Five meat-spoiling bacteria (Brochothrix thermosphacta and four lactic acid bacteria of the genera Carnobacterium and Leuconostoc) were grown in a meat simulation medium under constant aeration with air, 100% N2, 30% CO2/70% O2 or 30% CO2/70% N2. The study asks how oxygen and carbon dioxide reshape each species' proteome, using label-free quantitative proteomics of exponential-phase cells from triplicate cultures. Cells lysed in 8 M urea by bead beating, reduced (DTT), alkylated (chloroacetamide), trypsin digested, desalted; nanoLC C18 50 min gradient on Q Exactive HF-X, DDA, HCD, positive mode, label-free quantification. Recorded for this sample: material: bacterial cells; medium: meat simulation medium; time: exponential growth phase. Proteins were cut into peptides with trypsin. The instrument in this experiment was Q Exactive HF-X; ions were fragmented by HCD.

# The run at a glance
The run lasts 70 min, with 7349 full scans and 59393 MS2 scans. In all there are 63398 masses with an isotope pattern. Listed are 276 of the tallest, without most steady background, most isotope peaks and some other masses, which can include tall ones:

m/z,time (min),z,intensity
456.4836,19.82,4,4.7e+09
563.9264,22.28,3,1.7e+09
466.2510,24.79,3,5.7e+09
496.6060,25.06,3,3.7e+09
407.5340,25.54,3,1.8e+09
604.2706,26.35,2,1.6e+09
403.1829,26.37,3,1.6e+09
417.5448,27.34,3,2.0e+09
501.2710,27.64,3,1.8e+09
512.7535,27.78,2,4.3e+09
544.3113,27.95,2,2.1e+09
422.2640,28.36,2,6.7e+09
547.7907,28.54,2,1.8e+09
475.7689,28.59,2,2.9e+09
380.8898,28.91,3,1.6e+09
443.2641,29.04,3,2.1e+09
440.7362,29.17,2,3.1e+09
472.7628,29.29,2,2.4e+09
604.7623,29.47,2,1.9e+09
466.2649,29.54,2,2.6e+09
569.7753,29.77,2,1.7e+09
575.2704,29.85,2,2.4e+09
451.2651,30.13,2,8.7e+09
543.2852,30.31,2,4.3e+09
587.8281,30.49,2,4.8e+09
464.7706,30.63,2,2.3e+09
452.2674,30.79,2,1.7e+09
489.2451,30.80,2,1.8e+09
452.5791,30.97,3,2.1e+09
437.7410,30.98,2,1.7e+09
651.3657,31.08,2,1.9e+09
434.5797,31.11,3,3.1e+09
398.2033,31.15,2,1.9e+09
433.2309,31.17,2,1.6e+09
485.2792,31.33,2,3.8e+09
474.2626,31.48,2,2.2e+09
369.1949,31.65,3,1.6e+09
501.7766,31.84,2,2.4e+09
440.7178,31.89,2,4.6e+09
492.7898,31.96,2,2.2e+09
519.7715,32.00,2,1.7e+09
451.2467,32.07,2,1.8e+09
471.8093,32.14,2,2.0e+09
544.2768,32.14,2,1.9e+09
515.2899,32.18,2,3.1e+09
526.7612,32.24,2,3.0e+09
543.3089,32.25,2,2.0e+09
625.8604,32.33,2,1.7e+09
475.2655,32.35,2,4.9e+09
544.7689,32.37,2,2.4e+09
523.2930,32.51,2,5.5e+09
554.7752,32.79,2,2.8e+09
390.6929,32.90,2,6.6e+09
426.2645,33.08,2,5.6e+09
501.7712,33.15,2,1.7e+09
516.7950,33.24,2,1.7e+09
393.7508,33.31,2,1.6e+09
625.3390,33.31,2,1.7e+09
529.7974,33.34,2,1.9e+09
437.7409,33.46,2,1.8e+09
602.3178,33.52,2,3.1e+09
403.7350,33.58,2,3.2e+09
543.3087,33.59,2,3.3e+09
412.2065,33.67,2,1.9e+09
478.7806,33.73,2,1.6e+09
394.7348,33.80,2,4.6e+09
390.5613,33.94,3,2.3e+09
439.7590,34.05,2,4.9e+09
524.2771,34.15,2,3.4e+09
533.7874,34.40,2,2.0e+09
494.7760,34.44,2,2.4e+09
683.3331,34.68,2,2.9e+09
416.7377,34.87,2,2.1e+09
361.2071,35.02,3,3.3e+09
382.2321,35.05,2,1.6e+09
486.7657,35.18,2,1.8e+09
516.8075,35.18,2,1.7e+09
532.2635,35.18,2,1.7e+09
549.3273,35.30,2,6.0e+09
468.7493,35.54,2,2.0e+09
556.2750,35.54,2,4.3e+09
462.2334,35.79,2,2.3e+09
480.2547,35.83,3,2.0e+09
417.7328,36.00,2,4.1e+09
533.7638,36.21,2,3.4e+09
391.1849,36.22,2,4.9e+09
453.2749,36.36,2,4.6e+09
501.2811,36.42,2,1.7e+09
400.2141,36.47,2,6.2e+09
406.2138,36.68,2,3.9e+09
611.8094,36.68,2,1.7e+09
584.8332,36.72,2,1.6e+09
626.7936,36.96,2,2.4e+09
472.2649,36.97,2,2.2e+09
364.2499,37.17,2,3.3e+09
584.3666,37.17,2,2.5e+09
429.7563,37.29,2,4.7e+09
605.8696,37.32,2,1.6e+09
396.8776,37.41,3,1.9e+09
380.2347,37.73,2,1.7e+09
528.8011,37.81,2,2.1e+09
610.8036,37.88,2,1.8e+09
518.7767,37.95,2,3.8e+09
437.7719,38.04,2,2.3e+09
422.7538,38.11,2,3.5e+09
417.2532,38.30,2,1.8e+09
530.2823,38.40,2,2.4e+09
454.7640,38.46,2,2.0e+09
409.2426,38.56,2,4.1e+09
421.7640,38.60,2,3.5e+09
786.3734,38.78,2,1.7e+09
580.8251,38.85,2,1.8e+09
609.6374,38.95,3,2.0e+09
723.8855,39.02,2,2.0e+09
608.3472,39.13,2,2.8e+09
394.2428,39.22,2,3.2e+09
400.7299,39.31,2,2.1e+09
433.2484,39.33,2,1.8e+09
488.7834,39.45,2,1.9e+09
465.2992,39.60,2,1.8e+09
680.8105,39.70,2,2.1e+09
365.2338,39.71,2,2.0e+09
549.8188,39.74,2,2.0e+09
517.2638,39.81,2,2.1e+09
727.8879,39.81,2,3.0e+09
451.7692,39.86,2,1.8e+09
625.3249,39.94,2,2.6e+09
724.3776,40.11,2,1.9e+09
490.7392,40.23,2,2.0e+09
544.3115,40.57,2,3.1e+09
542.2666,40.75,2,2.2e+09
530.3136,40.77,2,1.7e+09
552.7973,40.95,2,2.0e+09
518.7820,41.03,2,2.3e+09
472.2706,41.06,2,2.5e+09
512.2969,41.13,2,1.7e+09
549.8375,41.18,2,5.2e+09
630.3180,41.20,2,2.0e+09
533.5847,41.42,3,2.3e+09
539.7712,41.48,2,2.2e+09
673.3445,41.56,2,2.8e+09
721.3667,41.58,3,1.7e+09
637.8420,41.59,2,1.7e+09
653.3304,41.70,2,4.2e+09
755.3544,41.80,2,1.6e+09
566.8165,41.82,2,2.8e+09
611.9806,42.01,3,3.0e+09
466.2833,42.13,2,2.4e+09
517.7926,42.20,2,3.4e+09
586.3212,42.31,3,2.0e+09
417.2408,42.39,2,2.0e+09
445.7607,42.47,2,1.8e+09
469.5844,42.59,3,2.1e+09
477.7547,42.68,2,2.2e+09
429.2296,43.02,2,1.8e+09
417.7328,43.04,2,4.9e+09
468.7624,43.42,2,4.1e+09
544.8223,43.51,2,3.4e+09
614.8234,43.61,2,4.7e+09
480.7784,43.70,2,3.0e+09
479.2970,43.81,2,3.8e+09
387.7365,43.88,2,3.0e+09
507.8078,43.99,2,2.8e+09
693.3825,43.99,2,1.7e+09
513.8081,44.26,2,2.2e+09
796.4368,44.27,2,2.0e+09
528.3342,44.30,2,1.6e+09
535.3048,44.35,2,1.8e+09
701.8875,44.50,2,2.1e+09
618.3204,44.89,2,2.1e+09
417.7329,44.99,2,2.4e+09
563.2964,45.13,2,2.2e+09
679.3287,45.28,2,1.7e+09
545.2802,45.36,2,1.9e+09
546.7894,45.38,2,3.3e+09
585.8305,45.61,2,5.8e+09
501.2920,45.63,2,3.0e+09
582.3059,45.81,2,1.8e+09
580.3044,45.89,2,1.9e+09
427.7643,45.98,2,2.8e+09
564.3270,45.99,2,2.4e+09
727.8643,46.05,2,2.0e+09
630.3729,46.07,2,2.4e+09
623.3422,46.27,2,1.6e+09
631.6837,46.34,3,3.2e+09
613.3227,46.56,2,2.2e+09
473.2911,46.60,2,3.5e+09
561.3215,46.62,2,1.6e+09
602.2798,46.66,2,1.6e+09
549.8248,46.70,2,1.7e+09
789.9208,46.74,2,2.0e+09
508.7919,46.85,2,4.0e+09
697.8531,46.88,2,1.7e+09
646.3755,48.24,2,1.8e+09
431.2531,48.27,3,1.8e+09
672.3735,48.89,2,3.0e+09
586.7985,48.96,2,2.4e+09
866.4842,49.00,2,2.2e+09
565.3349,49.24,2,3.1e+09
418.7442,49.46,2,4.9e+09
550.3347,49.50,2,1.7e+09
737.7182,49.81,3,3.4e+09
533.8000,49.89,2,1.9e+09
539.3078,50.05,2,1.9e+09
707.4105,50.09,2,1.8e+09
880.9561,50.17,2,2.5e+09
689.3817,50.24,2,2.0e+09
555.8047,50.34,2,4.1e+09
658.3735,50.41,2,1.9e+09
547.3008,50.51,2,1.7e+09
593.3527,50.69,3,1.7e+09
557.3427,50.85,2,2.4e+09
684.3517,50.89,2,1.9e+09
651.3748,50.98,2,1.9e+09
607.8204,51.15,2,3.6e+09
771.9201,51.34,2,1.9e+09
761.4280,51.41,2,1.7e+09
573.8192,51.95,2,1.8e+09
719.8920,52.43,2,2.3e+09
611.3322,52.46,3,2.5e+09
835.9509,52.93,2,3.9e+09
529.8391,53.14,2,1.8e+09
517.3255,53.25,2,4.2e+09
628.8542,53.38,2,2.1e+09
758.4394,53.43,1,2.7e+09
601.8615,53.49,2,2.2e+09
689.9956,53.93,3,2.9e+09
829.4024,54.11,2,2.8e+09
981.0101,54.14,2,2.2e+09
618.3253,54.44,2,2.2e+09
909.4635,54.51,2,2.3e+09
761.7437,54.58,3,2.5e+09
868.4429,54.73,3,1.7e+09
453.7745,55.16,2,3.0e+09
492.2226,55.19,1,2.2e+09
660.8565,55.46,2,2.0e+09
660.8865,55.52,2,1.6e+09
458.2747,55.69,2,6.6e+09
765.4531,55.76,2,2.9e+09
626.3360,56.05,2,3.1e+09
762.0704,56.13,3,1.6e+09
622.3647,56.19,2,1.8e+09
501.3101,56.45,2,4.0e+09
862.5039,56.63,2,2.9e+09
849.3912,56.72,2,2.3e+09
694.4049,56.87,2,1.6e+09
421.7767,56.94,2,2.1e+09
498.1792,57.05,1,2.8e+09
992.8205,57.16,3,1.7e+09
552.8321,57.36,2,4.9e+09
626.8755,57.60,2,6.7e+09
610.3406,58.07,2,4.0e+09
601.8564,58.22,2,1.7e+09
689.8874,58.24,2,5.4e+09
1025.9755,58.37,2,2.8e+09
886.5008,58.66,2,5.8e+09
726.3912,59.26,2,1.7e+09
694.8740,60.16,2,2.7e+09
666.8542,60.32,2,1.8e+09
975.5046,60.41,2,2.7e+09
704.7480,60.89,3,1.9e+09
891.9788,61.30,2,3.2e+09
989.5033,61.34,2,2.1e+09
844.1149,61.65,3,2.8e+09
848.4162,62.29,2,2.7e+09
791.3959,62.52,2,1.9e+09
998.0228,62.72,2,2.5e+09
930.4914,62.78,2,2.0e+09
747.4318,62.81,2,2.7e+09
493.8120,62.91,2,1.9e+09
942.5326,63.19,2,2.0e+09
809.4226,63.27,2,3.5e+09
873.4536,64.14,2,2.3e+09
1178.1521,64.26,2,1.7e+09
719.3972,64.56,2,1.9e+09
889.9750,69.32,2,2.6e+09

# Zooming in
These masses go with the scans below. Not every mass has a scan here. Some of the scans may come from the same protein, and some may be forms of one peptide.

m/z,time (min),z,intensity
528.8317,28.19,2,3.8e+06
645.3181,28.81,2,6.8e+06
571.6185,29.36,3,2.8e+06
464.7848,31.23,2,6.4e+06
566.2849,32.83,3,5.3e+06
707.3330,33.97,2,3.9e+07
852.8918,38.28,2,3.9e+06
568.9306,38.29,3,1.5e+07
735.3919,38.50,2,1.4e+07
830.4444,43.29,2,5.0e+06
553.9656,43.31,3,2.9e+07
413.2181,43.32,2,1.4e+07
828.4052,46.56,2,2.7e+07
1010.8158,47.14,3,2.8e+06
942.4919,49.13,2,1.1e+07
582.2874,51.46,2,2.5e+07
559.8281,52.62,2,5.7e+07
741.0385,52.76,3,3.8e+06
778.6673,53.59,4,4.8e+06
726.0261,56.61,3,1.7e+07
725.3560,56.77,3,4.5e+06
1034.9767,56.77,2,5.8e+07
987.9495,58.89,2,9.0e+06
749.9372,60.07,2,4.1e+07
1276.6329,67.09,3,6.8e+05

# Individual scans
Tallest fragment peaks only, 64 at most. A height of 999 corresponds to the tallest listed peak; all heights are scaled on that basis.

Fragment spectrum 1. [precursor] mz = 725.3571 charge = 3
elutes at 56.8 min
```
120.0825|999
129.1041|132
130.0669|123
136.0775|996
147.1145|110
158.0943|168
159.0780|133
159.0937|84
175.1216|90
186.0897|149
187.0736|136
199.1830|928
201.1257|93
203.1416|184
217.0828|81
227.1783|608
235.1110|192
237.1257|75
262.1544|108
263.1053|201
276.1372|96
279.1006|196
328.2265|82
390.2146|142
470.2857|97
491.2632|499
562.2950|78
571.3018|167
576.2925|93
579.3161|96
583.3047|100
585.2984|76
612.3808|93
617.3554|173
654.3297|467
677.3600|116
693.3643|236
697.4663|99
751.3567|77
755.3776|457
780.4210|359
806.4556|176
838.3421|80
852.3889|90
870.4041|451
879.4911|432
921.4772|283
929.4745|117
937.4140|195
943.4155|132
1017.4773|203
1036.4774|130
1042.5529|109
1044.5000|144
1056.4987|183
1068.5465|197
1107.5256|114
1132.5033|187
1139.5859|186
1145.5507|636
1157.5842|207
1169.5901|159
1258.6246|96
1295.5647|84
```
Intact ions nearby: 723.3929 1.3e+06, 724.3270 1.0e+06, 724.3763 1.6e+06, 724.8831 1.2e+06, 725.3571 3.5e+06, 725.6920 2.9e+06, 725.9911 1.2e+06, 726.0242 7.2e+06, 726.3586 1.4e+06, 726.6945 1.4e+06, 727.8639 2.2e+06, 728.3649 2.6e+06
Possible peptides:
1) KPMIFYVYDFDTYTQSR, 0.99
Identified fragments: 120.08 = Imm-F, 136.08 = Imm-Y, 158.09 = y(1)-NH3, 175.12 = y(1), 217.08 = internal-DT, 235.11 = internal-DF-CO, 262.15 = y(2), 263.11 = internal-DF, 279.10 = internal-YD, 390.21 = y(3), 470.29 = b(4), 491.26 = y(4), 617.36 = b(5), 654.33 = y(5), 755.38 = y(6), 780.42 = b(6), 852.39 = y(7)-H2O, 870.40 = y(7), 879.49 = b(7), 1017.48 = y(8), 1042.55 = b(8), 1132.50 = y(9), 1157.58 = b(9), 1295.56 = y(10)

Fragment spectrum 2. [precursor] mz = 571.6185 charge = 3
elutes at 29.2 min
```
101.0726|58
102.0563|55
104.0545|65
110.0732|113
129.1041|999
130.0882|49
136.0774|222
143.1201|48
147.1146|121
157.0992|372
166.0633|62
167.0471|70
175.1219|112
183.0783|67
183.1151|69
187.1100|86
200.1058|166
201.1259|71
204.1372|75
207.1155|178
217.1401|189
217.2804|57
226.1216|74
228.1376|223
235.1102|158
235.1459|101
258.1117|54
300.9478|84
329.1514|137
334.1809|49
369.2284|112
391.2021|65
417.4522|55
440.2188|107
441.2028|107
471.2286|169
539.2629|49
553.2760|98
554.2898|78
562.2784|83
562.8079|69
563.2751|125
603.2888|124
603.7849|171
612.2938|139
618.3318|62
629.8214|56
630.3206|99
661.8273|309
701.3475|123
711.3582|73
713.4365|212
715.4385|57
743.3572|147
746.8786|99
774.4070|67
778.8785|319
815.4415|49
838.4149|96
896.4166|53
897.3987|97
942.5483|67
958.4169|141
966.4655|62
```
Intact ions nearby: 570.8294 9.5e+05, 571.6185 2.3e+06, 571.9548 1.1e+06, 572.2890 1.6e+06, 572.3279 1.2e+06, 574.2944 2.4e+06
Possible peptides:
1) GVAYVQEQHANM(ox)PPR, 0.99
Identified fragments: 101.07 = Imm-Q, 102.06 = Imm-E, 104.05 = Imm-M, 110.07 = Imm-H, 129.10 = a(2), 136.08 = Imm-Y, 157.10 = b(2), 175.12 = y(1), 207.12 = internal-AY-CO, 228.14 = b(3), 235.11 = internal-AY, 258.11 = internal-QE, 334.18 = internal-VAY, 369.23 = y(3), 391.20 = b(4), 539.26 = y(9)-H2O(2+), 603.29 = y(10)-H2O(2+), 603.78 = y(10)-NH3(2+), 612.29 = y(10)(2+), 618.33 = b(6), 630.32 = y(5), 661.83 = y(11)(2+), 701.35 = y(6), 711.36 = y(12)-CH4SO(2+), 743.36 = y(12)(2+), 746.88 = y(13)-CH4SO(2+), 774.41 = y(7)-CH4SO, 778.88 = y(13)(2+), 838.41 = y(7), 966.47 = y(8)

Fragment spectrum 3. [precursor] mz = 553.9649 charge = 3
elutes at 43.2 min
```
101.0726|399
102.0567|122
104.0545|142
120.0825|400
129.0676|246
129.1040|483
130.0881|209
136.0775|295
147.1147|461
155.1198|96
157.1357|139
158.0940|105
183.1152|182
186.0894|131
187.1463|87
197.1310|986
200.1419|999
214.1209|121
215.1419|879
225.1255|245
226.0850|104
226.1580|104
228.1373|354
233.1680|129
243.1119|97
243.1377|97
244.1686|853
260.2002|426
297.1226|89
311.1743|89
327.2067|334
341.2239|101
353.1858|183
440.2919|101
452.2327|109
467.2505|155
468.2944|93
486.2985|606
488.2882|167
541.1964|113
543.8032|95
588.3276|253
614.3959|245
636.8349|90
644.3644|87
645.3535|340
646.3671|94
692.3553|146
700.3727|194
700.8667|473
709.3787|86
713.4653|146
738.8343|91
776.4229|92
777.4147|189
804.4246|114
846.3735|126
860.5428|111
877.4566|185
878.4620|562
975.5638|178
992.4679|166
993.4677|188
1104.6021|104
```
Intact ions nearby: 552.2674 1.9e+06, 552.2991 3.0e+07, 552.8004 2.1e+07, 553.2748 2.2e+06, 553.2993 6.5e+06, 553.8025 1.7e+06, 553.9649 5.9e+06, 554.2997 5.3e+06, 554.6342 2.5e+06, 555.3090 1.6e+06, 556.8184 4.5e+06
Possible peptides:
1) EIQNAEDFVKPEIK, 0.99
Identified fragments: 101.07 = Imm-Q, 102.06 = a(1), 120.08 = Imm-F, 129.10 = y(1)-H2O, 130.09 = y(1)-NH3, 147.11 = y(1), 215.14 = a(2), 225.13 = b(2)-H2O, 243.14 = b(2), 260.20 = y(2), 353.19 = b(3)-H2O, 486.30 = y(4), 488.29 = y(8)(2+), 543.80 = y(9)-H2O(2+), 588.33 = y(10)(2+), 614.40 = y(5), 636.83 = y(11)-NH3(2+), 645.35 = y(11)(2+), 700.37 = y(12)-H2O(2+), 700.87 = y(12)-NH3(2+), 709.38 = y(12)(2+), 713.47 = y(6), 860.54 = y(7), 975.56 = y(8), 1104.60 = y(9)

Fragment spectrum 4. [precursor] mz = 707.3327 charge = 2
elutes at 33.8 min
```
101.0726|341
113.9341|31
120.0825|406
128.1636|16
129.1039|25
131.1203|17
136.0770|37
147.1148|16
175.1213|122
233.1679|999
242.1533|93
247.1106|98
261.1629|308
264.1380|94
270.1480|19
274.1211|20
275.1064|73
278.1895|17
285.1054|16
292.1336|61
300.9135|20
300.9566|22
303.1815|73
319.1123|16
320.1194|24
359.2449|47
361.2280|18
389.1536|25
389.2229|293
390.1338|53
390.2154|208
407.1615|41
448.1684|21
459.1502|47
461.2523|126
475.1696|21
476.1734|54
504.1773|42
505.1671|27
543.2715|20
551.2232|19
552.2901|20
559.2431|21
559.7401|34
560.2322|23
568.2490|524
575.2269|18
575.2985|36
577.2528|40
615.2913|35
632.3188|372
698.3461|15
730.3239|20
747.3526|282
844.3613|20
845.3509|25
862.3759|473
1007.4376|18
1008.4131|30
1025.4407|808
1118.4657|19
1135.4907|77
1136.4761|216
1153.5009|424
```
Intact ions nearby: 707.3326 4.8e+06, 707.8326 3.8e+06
Possible peptides:
1) FIQYDDGNASQR, 0.99
Identified fragments: 101.07 = Imm-Q, 120.08 = Imm-F, 136.08 = Imm-Y, 175.12 = y(1), 233.17 = a(2), 242.15 = internal-IQ, 261.16 = b(2), 264.14 = internal-QY-CO, 292.13 = internal-QY, 303.18 = y(2), 361.23 = a(3), 389.22 = b(3), 390.22 = y(3), 407.16 = internal-QYD, 461.25 = y(4), 552.29 = b(4), 568.25 = y(10)-H2O(2+), 575.30 = y(5), 577.25 = y(10)(2+), 615.29 = y(6)-NH3, 632.32 = y(6), 730.32 = y(7)-NH3, 747.35 = y(7), 844.36 = y(8)-H2O, 845.35 = y(8)-NH3, 862.38 = y(8), 1007.44 = y(9)-H2O, 1008.41 = y(9)-NH3, 1025.44 = y(9), 1135.49 = y(10)-H2O, 1136.48 = y(10)-NH3, 1153.50 = y(10)

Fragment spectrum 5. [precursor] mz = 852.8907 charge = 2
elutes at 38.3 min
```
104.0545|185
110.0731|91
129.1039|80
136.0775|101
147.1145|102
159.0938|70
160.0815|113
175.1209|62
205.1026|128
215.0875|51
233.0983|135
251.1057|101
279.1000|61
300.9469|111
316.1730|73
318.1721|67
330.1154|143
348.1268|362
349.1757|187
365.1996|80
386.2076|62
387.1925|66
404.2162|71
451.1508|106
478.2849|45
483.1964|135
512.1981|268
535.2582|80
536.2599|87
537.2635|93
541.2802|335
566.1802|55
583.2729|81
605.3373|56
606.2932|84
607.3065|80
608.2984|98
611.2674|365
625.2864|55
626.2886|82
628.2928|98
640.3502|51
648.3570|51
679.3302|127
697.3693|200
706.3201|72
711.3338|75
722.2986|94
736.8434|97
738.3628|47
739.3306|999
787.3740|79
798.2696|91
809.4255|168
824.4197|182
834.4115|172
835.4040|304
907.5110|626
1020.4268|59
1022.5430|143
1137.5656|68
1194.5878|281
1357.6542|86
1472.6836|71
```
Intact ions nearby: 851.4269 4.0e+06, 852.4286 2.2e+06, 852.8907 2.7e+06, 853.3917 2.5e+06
Possible peptides:
1) MTDYGDDPLGVHQEK, 0.99
Identified fragments: 104.05 = Imm-M, 110.07 = Imm-H, 129.10 = y(1)-H2O, 136.08 = Imm-Y, 147.11 = y(1), 205.10 = a(2), 215.09 = b(2)-H2O, 233.10 = b(2), 251.11 = internal-DY-CO, 279.10 = internal-DY, 330.12 = b(3)-H2O, 348.13 = b(3), 365.20 = internal-VHQ, 386.21 = y(3)-H2O, 387.19 = y(3)-NH3, 404.22 = y(3), 451.15 = internal-DYGD, 541.28 = y(4), 640.35 = y(5), 679.33 = y(12)(2+), 697.37 = y(6), 736.84 = y(13)(2+), 787.37 = y(14)(2+), 798.27 = b(7), 907.51 = y(8), 1022.54 = y(9), 1137.57 = y(10), 1194.59 = y(11), 1357.65 = y(12), 1472.68 = y(13)

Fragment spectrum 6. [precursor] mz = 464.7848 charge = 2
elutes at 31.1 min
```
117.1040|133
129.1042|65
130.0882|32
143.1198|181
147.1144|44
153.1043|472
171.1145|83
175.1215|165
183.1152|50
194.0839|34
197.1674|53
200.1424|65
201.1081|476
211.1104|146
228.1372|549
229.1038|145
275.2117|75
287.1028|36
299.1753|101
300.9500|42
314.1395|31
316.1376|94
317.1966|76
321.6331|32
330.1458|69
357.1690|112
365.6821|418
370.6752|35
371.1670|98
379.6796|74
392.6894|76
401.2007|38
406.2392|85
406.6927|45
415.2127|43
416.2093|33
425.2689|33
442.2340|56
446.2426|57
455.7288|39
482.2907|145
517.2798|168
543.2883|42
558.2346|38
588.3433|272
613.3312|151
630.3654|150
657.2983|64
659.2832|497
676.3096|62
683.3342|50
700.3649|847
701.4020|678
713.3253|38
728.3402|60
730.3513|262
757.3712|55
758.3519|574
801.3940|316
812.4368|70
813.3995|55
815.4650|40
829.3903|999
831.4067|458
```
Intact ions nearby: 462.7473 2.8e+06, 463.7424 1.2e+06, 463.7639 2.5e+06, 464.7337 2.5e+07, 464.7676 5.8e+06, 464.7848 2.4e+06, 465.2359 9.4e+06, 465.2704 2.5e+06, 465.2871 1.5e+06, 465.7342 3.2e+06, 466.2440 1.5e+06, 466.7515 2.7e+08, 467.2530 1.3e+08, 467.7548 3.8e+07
Possible peptides:
1) LNLPTDKK, 0.90
Identified fragments: 129.10 = y(1)-H2O, 130.09 = y(1)-NH3, 147.11 = y(1), 200.14 = a(2), 211.11 = b(2)-NH3, 228.14 = b(2), 275.21 = y(2), 588.34 = y(5), 815.47 = y(7)
Probable co-eluting peptide: VQALAEAAR [z=2] - 175.12 = y(1), 299.18 = b(3), 317.20 = y(3), 446.24 = y(4), 517.28 = y(5), 630.37 = y(6), 701.40 = y(7)

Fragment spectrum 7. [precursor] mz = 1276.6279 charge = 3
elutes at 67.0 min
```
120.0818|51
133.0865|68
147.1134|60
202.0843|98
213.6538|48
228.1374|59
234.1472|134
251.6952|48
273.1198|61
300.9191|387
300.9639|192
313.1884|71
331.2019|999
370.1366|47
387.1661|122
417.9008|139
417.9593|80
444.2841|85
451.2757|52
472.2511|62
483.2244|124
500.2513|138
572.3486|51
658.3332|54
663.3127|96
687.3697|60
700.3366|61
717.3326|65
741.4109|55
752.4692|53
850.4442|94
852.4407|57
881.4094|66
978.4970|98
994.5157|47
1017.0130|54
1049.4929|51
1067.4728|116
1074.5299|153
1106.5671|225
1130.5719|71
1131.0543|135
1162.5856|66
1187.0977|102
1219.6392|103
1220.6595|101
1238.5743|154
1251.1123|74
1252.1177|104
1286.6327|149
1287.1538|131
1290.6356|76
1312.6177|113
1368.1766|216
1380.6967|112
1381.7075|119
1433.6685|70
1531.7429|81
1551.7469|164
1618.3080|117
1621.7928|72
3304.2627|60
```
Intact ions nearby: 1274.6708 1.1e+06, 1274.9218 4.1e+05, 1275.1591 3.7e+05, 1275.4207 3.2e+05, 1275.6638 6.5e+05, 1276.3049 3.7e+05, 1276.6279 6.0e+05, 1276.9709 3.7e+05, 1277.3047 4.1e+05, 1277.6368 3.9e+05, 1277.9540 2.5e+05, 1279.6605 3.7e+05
Possible peptides:
1) GLTFDFEADAPGPLVYNQEELETALQQYDQIPSK picked at isotope +1, 0.70
2) GLTFDFEADAPGPLVYN(deam)QEELETALQQYDQIPSK, 0.15
Identified fragments (best match): 120.08 = Imm-F, 147.11 = y(1), 234.15 = y(2), 313.19 = y(3)-H2O, 331.20 = y(3), 444.28 = y(4), 572.35 = y(5), 663.31 = b(6)-H2O, 687.37 = y(6), 850.44 = y(7), 881.41 = b(8), 978.50 = y(8), 1067.47 = b(10), 1106.57 = y(9), 1219.64 = y(10), 1380.70 = y(24)(2+)

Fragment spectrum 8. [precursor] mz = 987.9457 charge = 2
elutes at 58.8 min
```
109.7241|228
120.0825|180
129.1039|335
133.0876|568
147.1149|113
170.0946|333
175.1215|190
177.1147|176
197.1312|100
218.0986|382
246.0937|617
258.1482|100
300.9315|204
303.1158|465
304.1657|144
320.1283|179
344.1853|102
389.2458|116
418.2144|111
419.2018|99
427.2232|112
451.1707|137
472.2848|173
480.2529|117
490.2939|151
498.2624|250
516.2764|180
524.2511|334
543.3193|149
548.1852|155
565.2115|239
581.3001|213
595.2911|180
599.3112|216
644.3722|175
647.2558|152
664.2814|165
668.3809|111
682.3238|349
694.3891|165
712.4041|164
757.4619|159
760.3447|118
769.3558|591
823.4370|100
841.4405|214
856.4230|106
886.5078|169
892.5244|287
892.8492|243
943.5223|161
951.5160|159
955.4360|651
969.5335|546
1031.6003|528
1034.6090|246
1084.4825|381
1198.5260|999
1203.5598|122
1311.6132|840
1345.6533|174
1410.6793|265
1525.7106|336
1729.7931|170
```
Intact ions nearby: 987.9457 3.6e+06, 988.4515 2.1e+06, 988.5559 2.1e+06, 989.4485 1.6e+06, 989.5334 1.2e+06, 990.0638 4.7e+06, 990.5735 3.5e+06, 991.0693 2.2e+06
Possible peptides:
1) NMGFDVLNEWSSAGYER, 0.99
Identified fragments: 120.08 = Imm-F, 175.12 = y(1), 218.10 = a(2), 246.09 = b(2), 303.12 = b(3), 304.17 = y(2), 320.13 = internal-GFD, 451.17 = internal-MGFD, 524.25 = y(4), 548.19 = b(5)-NH3, 565.21 = b(5), 595.29 = y(5), 647.26 = b(6)-NH3, 664.28 = b(6), 682.32 = y(6), 760.34 = b(7)-NH3, 769.36 = y(7), 955.44 = y(8), 1084.48 = y(9), 1198.53 = y(10), 1311.61 = y(11), 1410.68 = y(12), 1525.71 = y(13), 1729.79 = y(15)

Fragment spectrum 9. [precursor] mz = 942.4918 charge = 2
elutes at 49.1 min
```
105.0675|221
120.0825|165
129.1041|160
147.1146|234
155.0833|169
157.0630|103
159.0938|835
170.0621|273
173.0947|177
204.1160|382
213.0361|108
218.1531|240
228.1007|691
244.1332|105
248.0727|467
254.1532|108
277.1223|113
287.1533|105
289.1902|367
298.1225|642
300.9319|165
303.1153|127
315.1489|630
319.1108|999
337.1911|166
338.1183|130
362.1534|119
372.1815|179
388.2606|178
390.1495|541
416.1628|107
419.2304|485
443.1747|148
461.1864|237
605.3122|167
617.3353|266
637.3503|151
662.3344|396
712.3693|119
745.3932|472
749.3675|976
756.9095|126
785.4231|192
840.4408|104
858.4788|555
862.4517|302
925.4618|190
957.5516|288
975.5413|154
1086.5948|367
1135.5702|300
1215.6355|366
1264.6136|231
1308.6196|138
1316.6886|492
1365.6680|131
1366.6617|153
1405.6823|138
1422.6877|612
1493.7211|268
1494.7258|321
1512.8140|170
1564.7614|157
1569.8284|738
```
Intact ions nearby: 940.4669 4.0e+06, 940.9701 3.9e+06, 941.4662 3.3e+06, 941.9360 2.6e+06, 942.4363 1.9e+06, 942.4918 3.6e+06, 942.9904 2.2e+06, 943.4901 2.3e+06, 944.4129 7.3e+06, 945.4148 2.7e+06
Possible peptides:
1) WQGPVTEEAIQNDVVAK, 0.99
Identified fragments: 129.10 = y(1)-H2O, 147.11 = y(1), 159.09 = Imm-W, 218.15 = y(2), 254.15 = internal-GPV, 287.15 = a(2), 298.12 = b(2)-NH3, 315.15 = b(2), 756.91 = y(14)(2+), 785.42 = y(15)(2+), 840.44 = y(16)-H2O(2+), 957.55 = y(9), 1086.59 = y(10), 1215.64 = y(11), 1316.69 = y(12), 1512.81 = y(14), 1569.83 = y(15)

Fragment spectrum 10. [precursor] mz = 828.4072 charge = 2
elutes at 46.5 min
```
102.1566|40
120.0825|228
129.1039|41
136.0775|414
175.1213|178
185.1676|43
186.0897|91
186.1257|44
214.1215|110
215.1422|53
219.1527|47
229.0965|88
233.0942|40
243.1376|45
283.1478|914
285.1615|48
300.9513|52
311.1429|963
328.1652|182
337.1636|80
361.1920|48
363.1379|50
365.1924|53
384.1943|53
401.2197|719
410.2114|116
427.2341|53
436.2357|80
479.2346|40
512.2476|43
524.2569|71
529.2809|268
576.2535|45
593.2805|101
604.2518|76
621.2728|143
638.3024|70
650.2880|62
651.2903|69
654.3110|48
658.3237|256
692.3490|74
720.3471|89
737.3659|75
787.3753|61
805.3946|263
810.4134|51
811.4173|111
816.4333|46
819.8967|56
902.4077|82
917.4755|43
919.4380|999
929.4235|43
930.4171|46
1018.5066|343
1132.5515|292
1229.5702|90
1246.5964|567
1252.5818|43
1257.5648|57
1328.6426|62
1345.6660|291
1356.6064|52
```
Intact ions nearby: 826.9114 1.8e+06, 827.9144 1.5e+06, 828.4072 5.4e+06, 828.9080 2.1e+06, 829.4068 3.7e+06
Possible peptides:
1) YFVNNVNFEQPER, 0.99
Identified fragments: 120.08 = Imm-F, 136.08 = Imm-Y, 175.12 = y(1), 186.13 = internal-VN-CO, 214.12 = internal-VN, 229.10 = internal-NN, 283.15 = a(2), 311.14 = b(2), 328.17 = internal-VNN, 361.19 = internal-FVN, 384.19 = y(3)-NH3, 401.22 = y(3), 410.21 = b(3), 427.23 = internal-VNNV, 512.25 = y(4)-NH3, 524.26 = b(4), 529.28 = y(4), 621.27 = b(5)-NH3, 638.30 = b(5), 658.32 = y(5), 720.35 = b(6)-NH3, 737.37 = b(6), 787.38 = y(6)-H2O, 805.39 = y(6), 819.90 = precursor-NH3(2+), 902.41 = y(7)-NH3, 919.44 = y(7), 1018.51 = y(8), 1132.55 = y(9), 1229.57 = y(10)-NH3, 1246.60 = y(10), 1328.64 = y(11)-NH3, 1345.67 = y(11)

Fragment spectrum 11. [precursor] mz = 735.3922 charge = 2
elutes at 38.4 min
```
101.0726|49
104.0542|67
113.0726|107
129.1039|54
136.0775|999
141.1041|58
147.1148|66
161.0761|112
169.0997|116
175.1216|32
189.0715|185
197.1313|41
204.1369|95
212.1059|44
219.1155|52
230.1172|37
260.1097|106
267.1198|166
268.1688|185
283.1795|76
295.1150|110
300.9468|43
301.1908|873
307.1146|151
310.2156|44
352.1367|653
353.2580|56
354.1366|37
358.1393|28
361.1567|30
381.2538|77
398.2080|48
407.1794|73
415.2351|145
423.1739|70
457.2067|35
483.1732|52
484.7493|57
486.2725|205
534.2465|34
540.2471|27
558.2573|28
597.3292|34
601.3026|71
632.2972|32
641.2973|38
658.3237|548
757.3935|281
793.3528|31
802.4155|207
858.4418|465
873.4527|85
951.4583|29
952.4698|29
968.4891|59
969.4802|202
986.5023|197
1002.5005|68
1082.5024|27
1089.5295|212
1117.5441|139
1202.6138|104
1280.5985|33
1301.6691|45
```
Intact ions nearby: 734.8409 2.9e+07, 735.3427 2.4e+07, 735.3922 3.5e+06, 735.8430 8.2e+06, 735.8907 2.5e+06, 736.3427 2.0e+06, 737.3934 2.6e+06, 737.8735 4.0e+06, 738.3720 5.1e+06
Possible peptides:
1) APVISEAPQSVTDR, 0.90
Identified fragments: 101.07 = Imm-Q, 141.10 = a(2), 169.10 = b(2), 175.12 = y(1), 268.17 = b(3), 353.26 = a(4), 381.25 = b(4), 597.33 = b(6), 802.42 = y(7), 873.45 = y(8), 1002.50 = y(9), 1089.53 = y(10), 1202.61 = y(11)
Probable co-eluting peptide: GMYMQTVGDANPGK [z=2] - 147.11 = y(1), 189.07 = b(2), 204.14 = y(2), 301.19 = y(3), 352.14 = b(3), 415.24 = y(4), 486.27 = y(5), 601.30 = y(6), 658.32 = y(7), 757.39 = y(8), 858.44 = y(9), 986.50 = y(10), 1117.54 = y(11)

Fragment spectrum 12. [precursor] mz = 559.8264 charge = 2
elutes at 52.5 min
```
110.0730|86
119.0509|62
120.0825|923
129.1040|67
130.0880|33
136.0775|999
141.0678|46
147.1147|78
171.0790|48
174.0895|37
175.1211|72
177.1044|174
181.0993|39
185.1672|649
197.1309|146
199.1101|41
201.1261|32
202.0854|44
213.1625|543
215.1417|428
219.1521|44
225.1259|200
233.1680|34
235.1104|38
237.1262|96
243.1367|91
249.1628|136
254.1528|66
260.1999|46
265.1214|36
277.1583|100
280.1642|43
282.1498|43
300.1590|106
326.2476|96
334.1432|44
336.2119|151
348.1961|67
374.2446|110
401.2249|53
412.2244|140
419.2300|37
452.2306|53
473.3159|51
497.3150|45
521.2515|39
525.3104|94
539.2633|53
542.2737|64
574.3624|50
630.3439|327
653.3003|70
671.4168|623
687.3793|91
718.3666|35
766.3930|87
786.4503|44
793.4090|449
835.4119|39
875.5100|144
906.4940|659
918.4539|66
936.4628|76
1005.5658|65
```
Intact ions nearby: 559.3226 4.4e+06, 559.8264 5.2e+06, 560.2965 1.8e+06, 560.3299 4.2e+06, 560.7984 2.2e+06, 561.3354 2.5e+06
Possible peptides:
1) ELGFPTVNIK picked at isotope +1, 0.90
Identified fragments: 120.08 = Imm-F, 129.10 = y(1)-H2O, 130.09 = y(1)-NH3, 147.11 = y(1), 215.14 = a(2), 225.13 = b(2)-H2O, 243.14 = b(2), 260.20 = y(2), 282.15 = b(3)-H2O, 300.16 = b(3), 336.21 = y(6)(2+), 374.24 = y(3), 412.22 = internal-PTVN, 473.32 = y(4), 525.31 = internal-PTVNI, 574.36 = y(5), 671.42 = y(6), 875.51 = y(8)

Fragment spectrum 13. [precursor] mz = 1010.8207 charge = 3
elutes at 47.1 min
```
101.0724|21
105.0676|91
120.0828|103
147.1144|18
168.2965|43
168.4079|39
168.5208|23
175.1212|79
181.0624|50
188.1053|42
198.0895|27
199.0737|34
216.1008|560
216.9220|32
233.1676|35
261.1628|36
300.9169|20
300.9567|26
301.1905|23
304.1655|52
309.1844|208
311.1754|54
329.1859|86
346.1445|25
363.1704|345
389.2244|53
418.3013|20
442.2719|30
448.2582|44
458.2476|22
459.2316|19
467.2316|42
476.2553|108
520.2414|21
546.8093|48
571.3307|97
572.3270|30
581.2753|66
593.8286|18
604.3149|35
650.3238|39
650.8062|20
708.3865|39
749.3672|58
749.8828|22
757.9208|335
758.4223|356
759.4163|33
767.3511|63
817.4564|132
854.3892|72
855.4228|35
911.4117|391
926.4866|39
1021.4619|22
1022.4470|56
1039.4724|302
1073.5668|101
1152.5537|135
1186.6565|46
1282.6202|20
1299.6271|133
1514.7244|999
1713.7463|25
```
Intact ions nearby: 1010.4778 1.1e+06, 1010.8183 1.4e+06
Possible peptides: not identified

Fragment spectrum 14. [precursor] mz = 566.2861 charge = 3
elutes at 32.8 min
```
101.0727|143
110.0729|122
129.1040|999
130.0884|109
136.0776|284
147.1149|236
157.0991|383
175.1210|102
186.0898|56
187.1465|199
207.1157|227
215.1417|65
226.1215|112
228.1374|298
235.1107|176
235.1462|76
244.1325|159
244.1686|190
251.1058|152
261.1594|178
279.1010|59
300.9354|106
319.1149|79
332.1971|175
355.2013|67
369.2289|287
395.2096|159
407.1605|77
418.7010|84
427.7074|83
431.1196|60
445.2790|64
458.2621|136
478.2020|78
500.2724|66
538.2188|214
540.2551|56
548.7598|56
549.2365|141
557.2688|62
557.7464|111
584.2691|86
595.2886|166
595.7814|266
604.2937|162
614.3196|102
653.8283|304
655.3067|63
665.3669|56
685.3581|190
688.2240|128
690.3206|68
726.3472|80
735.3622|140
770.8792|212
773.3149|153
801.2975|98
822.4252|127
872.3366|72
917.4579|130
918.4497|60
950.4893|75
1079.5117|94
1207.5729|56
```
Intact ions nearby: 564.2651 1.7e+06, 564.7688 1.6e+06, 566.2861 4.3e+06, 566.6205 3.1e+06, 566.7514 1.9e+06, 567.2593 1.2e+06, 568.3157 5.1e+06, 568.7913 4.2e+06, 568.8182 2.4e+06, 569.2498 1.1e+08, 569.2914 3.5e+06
Relative to scan 2, this peptide measures about 16.00 Da lighter. Shared peaks include scan 2's b(2), b(3), y(1) and y(3). Shifted by that mass, divided by the ion's charge: that scan's y(5) to 614.32, y(6) to 685.36, y(10)(2+) to 604.29, y(11)(2+) to 653.83, y(12)(2+) to 735.36.
Possible peptides:
1) GVAYVQEQHANMPPR, 0.99
Identified fragments: 101.07 = Imm-Q, 110.07 = Imm-H, 129.10 = a(2), 136.08 = Imm-Y, 157.10 = b(2), 175.12 = y(1), 186.09 = internal-AN, 207.12 = internal-AY-CO, 228.14 = b(3), 235.11 = internal-AY, 369.23 = y(3), 500.27 = y(4), 595.29 = y(10)-H2O(2+), 595.78 = y(10)-NH3(2+), 604.29 = y(10)(2+), 614.32 = y(5), 653.83 = y(11)(2+), 685.36 = y(6), 735.36 = y(12)(2+), 770.88 = y(13)(2+), 1079.51 = y(9), 1207.57 = y(10)

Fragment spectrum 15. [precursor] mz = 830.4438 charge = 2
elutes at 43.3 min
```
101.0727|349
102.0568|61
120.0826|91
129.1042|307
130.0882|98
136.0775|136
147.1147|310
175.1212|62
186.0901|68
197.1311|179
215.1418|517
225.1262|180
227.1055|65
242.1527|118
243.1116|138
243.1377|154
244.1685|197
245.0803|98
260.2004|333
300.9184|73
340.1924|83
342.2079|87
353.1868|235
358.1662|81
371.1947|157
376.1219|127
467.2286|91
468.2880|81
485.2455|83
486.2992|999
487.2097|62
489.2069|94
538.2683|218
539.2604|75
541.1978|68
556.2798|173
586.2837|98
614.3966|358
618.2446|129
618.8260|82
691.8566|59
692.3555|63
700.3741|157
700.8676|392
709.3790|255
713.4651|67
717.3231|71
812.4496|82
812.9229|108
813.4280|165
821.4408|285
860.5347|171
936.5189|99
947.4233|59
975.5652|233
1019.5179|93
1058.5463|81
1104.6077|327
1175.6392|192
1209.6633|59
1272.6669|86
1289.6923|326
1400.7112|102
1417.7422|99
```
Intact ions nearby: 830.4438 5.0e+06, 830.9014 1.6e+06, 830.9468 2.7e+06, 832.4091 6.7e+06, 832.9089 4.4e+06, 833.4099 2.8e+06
The same neutral mass as scan 3, in a different charge state and at about the same time. The peaks in common include that scan's y(2), y(4), y(5), y(6), y(7), y(8), y(9) and y(12)(2+).
Possible peptides:
1) EIQNAEDFVKPEIK, 0.99
Identified fragments: 101.07 = Imm-Q, 102.06 = a(1), 120.08 = Imm-F, 129.10 = y(1)-H2O, 130.09 = y(1)-NH3, 147.11 = y(1), 186.09 = internal-NA, 215.14 = a(2), 225.13 = b(2)-H2O, 227.11 = internal-PE, 242.15 = internal-IQ, 243.11 = internal-QN, 243.14 = b(2), 245.08 = internal-ED, 260.20 = y(2), 340.19 = internal-PEI, 353.19 = b(3)-H2O, 371.19 = b(3), 467.23 = b(4)-H2O, 468.29 = y(4)-H2O, 485.25 = b(4), 486.30 = y(4), 538.27 = b(5)-H2O, 556.28 = b(5), 614.40 = y(5), 700.37 = y(12)-H2O(2+), 700.87 = y(12)-NH3(2+), 709.38 = y(12)(2+), 713.47 = y(6), 821.44 = precursor-H2O(2+), 860.53 = y(7), 947.42 = b(8), 975.57 = y(8), 1104.61 = y(9), 1175.64 = y(10), 1272.67 = y(11)-NH3, 1289.69 = y(11), 1417.74 = y(12)

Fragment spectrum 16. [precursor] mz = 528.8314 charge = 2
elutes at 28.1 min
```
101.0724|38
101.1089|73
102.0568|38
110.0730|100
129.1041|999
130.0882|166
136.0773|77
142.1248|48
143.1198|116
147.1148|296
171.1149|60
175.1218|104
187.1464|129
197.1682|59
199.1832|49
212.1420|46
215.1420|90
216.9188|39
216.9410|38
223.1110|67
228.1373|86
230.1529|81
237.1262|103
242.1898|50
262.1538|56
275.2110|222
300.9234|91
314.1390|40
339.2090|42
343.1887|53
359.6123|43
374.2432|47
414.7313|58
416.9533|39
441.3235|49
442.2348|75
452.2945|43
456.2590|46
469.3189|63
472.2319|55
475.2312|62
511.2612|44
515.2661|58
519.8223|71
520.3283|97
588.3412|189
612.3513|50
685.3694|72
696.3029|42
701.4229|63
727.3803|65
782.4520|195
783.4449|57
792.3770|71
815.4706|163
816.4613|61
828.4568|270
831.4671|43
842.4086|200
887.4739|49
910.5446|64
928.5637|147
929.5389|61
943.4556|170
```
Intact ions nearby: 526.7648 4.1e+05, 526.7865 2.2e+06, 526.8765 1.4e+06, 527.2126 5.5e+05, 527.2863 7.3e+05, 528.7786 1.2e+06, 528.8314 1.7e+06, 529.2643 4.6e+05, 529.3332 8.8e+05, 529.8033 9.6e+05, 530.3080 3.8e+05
Relative to scan 6, this peptide measures about 128.09 Da heavier. The peaks in common include that scan's y(1), y(2), y(5) and y(7).
Possible peptides:
1) KLNLPTDKK, 0.99
Identified fragments: 101.11 = a(1), 129.10 = y(1)-H2O, 130.09 = y(1)-NH3, 147.11 = y(1), 242.19 = b(2), 275.21 = y(2), 314.14 = internal-PTD, 339.21 = b(3)-NH3, 441.32 = a(4), 442.23 = internal-PTDK, 452.29 = b(4)-NH3, 469.32 = b(4), 519.82 = precursor-H2O(2+), 588.34 = y(5), 701.42 = y(6), 782.45 = b(7), 815.47 = y(7), 910.54 = b(8), 928.56 = y(8)

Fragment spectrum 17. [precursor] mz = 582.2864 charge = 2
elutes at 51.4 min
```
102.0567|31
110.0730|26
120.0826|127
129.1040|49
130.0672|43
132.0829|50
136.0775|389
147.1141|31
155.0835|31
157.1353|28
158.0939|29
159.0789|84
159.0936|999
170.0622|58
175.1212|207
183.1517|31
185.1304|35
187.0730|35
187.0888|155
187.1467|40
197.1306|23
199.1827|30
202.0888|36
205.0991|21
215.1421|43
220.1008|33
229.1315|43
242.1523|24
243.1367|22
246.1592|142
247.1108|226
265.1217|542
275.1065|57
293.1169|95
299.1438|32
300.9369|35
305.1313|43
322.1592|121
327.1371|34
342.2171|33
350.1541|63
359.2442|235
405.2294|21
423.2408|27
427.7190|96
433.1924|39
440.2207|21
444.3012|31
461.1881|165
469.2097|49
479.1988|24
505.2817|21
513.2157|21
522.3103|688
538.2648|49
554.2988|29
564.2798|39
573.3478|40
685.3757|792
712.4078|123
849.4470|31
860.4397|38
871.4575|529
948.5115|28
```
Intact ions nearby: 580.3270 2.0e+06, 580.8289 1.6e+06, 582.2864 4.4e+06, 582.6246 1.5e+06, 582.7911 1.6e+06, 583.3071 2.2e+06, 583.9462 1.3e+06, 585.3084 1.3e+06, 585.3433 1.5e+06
Possible peptides:
1) EYWYYLAR, 0.99
Identified fragments: 102.06 = a(1), 136.08 = Imm-Y, 157.14 = internal-LA-CO, 158.09 = y(1)-NH3, 159.09 = Imm-W, 175.12 = y(1), 185.13 = internal-LA, 229.13 = y(2)-NH3, 246.16 = y(2), 265.12 = a(2), 275.11 = b(2)-H2O, 293.12 = b(2), 299.14 = internal-YY-CO, 322.16 = internal-YW-CO, 327.14 = internal-YY, 342.22 = y(3)-NH3, 350.15 = internal-YW, 359.24 = y(3), 427.72 = y(6)-NH3(2+), 440.22 = internal-YYL, 461.19 = b(3)-H2O, 479.20 = b(3), 505.28 = y(4)-NH3, 522.31 = y(4), 685.38 = y(5), 871.46 = y(6)

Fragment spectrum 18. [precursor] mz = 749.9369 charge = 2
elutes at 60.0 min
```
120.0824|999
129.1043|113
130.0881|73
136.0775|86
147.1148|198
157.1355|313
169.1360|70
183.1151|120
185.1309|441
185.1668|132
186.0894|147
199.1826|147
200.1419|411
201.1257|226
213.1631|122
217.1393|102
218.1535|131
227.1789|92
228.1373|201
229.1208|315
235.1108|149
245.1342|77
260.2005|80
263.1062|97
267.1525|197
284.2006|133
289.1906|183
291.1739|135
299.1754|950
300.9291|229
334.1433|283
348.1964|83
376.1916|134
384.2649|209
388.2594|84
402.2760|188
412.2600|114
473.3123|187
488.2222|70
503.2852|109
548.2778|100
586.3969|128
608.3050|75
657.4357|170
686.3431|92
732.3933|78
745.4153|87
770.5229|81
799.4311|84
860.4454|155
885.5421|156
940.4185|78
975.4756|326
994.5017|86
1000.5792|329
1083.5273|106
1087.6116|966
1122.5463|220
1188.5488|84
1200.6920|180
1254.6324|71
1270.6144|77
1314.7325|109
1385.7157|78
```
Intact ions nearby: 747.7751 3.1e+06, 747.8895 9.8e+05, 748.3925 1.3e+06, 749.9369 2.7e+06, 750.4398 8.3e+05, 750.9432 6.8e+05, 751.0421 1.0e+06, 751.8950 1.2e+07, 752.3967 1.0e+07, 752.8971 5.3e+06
Possible peptides:
1) IANLSDDLALALAAK, 0.99
Identified fragments: 129.10 = y(1)-H2O, 130.09 = y(1)-NH3, 147.11 = y(1), 157.14 = a(2), 185.13 = b(2), 186.09 = internal-AN, 200.14 = y(2)-H2O, 201.13 = y(2)-NH3, 218.15 = y(2), 228.14 = internal-NL, 229.12 = internal-DL, 289.19 = y(3), 299.18 = b(3), 384.26 = y(4)-H2O, 402.28 = y(4), 412.26 = b(4), 473.31 = y(5), 586.40 = y(6), 657.44 = y(7), 770.52 = y(8), 885.54 = y(9), 1000.58 = y(10), 1087.61 = y(11), 1200.69 = y(12), 1314.73 = y(13)

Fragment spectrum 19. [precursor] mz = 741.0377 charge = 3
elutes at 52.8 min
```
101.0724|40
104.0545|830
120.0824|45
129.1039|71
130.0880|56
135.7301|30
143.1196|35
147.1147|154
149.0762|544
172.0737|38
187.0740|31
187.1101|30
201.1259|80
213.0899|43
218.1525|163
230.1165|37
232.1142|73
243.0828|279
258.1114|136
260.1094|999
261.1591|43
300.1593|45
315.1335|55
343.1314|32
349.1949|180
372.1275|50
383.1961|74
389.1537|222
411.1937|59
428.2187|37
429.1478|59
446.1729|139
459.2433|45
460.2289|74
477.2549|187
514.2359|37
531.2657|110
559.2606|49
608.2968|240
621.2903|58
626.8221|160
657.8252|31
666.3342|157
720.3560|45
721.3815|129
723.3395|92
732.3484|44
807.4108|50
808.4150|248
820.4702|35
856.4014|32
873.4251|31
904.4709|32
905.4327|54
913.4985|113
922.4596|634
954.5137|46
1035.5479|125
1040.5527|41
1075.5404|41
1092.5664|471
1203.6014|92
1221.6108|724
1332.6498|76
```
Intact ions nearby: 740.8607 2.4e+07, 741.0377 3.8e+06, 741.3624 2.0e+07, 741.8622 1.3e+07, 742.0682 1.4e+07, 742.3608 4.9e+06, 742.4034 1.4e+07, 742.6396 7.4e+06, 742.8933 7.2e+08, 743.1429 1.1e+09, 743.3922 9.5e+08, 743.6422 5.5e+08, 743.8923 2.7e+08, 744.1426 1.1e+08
Possible peptides:
1) NGNGYTQEVSHLIGQDFVNK picked at isotope +1, 0.50
2) NGN(deam)GYTQEVSHLIGQDFVNK, 0.05
Identified fragments (best match): 101.07 = Imm-Q, 120.08 = Imm-F, 129.10 = y(1)-H2O, 130.09 = y(1)-NH3, 147.11 = y(1), 172.07 = b(2), 261.16 = y(2), 807.41 = y(7), 808.42 = y(7) iso1

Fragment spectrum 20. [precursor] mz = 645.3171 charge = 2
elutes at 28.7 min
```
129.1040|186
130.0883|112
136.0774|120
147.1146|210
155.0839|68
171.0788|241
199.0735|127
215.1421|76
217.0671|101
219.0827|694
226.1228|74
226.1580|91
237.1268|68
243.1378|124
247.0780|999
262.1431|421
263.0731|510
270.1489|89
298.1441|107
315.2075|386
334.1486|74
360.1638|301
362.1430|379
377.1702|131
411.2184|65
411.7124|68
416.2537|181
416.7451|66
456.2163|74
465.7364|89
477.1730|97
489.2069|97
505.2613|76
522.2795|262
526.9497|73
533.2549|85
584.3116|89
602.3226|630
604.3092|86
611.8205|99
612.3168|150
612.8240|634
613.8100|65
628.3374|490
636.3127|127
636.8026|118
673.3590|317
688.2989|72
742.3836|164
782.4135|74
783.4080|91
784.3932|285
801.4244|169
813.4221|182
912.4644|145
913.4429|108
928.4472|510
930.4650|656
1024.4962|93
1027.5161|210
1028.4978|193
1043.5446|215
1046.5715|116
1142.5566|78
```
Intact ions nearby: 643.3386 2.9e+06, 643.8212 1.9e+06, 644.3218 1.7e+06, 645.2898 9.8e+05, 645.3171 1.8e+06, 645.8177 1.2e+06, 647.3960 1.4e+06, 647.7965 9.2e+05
Possible peptides:
1) DMIEQAPKDDK, 0.99
Identified fragments: 129.10 = y(1)-H2O, 130.09 = y(1)-NH3, 147.11 = y(1), 215.14 = internal-IE-CO, 219.08 = a(2), 226.16 = internal-PK, 243.14 = internal-IE, 247.08 = b(2), 262.14 = y(2), 360.16 = b(3), 377.17 = y(3), 456.22 = internal-PKDD, 465.74 = y(8)(2+), 489.21 = b(4), 522.28 = y(9)(2+), 584.31 = y(5)-H2O, 602.32 = y(5), 636.31 = precursor-H2O(2+), 636.80 = precursor-NH3(2+), 673.36 = y(6), 688.30 = b(6), 783.41 = y(7)-H2O, 784.39 = y(7)-NH3, 801.42 = y(7), 930.47 = y(8), 1043.54 = y(9)
Probable co-eluting peptide: M(ox)DVDANPDTPAK [z=2] - 263.07 = b(2), 315.21 = y(3), 362.14 = b(3), 416.25 = y(4), 477.17 = b(4), 628.34 = y(6), 742.38 = y(7), 813.42 = y(8), 928.45 = y(9), 1027.52 = y(10)

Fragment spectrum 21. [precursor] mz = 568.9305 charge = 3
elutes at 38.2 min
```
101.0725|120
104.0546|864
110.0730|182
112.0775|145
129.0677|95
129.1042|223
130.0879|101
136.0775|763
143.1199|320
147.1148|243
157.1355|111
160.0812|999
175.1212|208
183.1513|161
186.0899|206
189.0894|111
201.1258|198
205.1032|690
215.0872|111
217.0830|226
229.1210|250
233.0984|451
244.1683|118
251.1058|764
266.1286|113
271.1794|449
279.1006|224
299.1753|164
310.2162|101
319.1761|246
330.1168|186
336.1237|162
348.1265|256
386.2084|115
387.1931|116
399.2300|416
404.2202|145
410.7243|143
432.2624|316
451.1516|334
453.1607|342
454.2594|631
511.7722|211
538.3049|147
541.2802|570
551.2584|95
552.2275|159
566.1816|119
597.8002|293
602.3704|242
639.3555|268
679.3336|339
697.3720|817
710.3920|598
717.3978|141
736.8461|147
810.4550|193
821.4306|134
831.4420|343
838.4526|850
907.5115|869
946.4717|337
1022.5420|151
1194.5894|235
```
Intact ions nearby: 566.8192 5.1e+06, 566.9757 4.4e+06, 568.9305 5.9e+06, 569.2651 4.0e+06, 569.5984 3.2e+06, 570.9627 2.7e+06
The same neutral mass as scan 5, in a different charge state and at about the same time. Recurring here: that scan's y(3), y(4), y(6), y(8), y(9), y(11), y(12)(2+) and y(13)(2+).
Possible peptides:
1) MTDYGDDPLGVHQEK, 0.99
Identified fragments: 101.07 = Imm-Q, 104.05 = Imm-M, 110.07 = Imm-H, 129.10 = y(1)-H2O, 130.09 = y(1)-NH3, 136.08 = Imm-Y, 147.11 = y(1), 189.09 = internal-TD-CO, 205.10 = a(2), 215.09 = b(2)-H2O, 217.08 = internal-TD, 233.10 = b(2), 251.11 = internal-DY-CO, 266.13 = internal-HQ, 279.10 = internal-DY, 330.12 = b(3)-H2O, 336.12 = internal-DYG, 348.13 = b(3), 386.21 = y(3)-H2O, 387.19 = y(3)-NH3, 404.22 = y(3), 451.15 = internal-DYGD, 454.26 = y(8)(2+), 511.77 = y(9)(2+), 541.28 = y(4), 597.80 = y(11)(2+), 679.33 = y(12)(2+), 697.37 = y(6), 736.85 = y(13)(2+), 810.46 = y(7), 907.51 = y(8), 1022.54 = y(9), 1194.59 = y(11)
Probable co-eluting peptide: GAGIQATYTVR [z=2] - 129.07 = b(2), 175.12 = y(1), 186.09 = b(3), 299.18 = b(4), 538.30 = y(4), 639.36 = y(5), 710.39 = y(6), 838.45 = y(7)

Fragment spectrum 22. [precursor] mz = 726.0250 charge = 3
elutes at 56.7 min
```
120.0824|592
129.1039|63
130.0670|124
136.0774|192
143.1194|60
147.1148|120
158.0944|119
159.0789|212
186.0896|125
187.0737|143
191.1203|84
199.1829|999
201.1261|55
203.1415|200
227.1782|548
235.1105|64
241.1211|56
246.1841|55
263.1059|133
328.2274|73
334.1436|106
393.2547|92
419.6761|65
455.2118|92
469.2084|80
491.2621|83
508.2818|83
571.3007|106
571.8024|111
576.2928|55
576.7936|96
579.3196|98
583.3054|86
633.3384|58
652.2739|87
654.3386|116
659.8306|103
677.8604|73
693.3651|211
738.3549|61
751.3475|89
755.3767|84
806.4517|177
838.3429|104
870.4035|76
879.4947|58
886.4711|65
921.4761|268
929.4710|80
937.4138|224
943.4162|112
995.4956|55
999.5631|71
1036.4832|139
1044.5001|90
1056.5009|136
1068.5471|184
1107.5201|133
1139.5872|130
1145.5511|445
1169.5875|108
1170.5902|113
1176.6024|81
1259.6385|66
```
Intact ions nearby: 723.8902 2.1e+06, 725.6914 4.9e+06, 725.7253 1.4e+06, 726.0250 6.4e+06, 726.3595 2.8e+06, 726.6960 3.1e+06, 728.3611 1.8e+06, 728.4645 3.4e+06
Possible peptides: unassigned

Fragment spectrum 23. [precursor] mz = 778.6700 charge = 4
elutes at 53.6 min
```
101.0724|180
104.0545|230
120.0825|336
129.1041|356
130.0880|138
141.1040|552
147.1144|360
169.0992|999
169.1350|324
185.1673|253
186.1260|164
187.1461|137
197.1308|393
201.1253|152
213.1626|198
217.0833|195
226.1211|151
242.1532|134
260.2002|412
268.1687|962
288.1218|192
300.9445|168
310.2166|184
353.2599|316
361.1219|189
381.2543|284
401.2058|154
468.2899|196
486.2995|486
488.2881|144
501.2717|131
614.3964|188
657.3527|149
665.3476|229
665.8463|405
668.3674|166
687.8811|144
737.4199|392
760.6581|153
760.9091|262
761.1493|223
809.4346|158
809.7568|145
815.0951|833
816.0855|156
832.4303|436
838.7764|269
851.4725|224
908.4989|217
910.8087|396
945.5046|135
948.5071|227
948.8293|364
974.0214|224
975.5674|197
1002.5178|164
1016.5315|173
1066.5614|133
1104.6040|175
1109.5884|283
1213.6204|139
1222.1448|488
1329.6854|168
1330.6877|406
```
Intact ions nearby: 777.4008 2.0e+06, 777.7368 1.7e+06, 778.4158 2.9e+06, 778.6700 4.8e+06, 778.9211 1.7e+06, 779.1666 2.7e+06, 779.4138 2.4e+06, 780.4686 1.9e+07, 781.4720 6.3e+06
Possible peptides:
1) APVISEAPQSVTDREIQNAEDFVKPEIK picked at isotope +1, 0.99
Identified fragments: 101.07 = Imm-Q, 120.08 = Imm-F, 129.10 = y(1)-H2O, 130.09 = y(1)-NH3, 141.10 = a(2), 147.11 = y(1), 169.10 = b(2), 169.14 = internal-PV-CO, 185.17 = internal-VI-CO, 197.13 = internal-PV, 201.13 = internal-IS, 213.16 = internal-VI, 217.08 = internal-SE, 226.12 = internal-PQ, 242.15 = internal-IQ, 260.20 = y(2), 268.17 = b(3), 288.12 = internal-SEA, 310.22 = internal-PVI, 353.26 = a(4), 381.25 = b(4), 401.21 = internal-ISEA, 468.29 = b(5), 486.30 = y(4), 488.29 = y(8)(2+), 614.40 = y(5), 668.37 = b(7), 760.66 = y(27)(4+), 760.91 = y(27)(4+) iso1, 815.10 = y(21)(3+), 838.78 = y(22)(3+), 908.50 = y(15)(2+), 910.81 = y(24)(3+), 948.51 = y(25)(3+), 975.57 = y(8), 1016.53 = y(17)(2+), 1104.60 = y(9), 1109.59 = y(19)(2+), 1213.62 = y(21)-NH3(2+), 1222.14 = y(21)(2+)

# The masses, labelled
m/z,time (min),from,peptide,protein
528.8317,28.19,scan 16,KLNLPTDKK,CDP-glycerol:poly(Glycerophosphate) glycerophosphotransferase (A0ABM9V7V1)
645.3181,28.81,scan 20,DMIEQAPKDDK,Cell division protein FtsK (A0ABP2B2X2)
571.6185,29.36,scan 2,GVAYVQEQHANM(ox)PPR,Cell division protein FtsK (A0ABP2B2X2)
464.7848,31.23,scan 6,LNLPTDKK,CDP-glycerol:poly(Glycerophosphate) glycerophosphotransferase (A0ABM9V7V1)
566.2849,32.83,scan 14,GVAYVQEQHANMPPR,Cell division protein FtsK (A0ABP2B2X2)
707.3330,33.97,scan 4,FIQYDDGNASQR,CDP-glycerol:poly(Glycerophosphate) glycerophosphotransferase (A0ABM9V7V1)
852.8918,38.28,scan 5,MTDYGDDPLGVHQEK,Cell division protein FtsK (A0ABP2B2X2)
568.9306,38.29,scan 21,MTDYGDDPLGVHQEK,Cell division protein FtsK (A0ABP2B2X2)
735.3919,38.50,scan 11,APVISEAPQSVTDR,Cell division protein FtsK (A0ABP2B2X2)
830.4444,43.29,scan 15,EIQNAEDFVKPEIK,Cell division protein FtsK (A0ABP2B2X2)
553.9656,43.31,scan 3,EIQNAEDFVKPEIK,Cell division protein FtsK (A0ABP2B2X2)
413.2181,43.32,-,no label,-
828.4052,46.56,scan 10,YFVNNVNFEQPER,CDP-glycerol:poly(Glycerophosphate) glycerophosphotransferase (A0ABM9V7V1)
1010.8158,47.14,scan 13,no label,-
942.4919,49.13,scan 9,WQGPVTEEAIQNDVVAK,a variant or close relative of Cell division protein FtsK (A0ABP2B2X2)
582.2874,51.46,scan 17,EYWYYLAR,CDP-glycerol:poly(Glycerophosphate) glycerophosphotransferase (A0ABM9V7V1)
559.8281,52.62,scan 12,ELGFPTVNIK picked at isotope +1,Riboflavin biosynthesis protein (A0ABP2B6M9)
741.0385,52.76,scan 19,NGNGYTQEVSHLIGQDFVNK picked at isotope +1 (only a guess),"Cell division protein FtsK (A0ABP2B2X2), if the peptide is right"
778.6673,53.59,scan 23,APVISEAPQSVTDREIQNAEDFVKPEIK picked at isotope +1,Cell division protein FtsK (A0ABP2B2X2)
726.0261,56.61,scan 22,no label,-
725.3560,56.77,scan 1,KPMIFYVYDFDTYTQSR,CDP-glycerol:poly(Glycerophosphate) glycerophosphotransferase (A0ABM9V7V1)
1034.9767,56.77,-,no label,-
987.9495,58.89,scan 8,NMGFDVLNEWSSAGYER,CDP-glycerol:poly(Glycerophosphate) glycerophosphotransferase (A0ABM9V7V1)
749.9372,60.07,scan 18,IANLSDDLALALAAK,Cell division protein FtsK (A0ABP2B2X2)
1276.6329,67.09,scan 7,GLTFDFEADAPGPLVYNQEELETALQQYDQIPSK picked at isotope +1 (uncertain),CDP-glycerol:poly(Glycerophosphate) glycerophosphotransferase (A0ABM9V7V1)

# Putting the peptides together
- Scans 1, 4, 6, 7, 8, 10, 16 and 17: 8 peptides of CDP-glycerol:poly(Glycerophosphate) glycerophosphotransferase (C122C_1347, A0ABM9V7V1). These scans cover residues 888-895, 898-910, 929-945, 1003-1011, 1098-1148 and 1160-1171 of its 1182 residues.
- Scans 2, 3, 5, 9, 11, 14, 15, 18, 20, 21 and 23: 8 peptides of Cell division protein FtsK (C122C_1812, A0ABP2B2X2) or of its close relatives. Scan 19 may belong here too.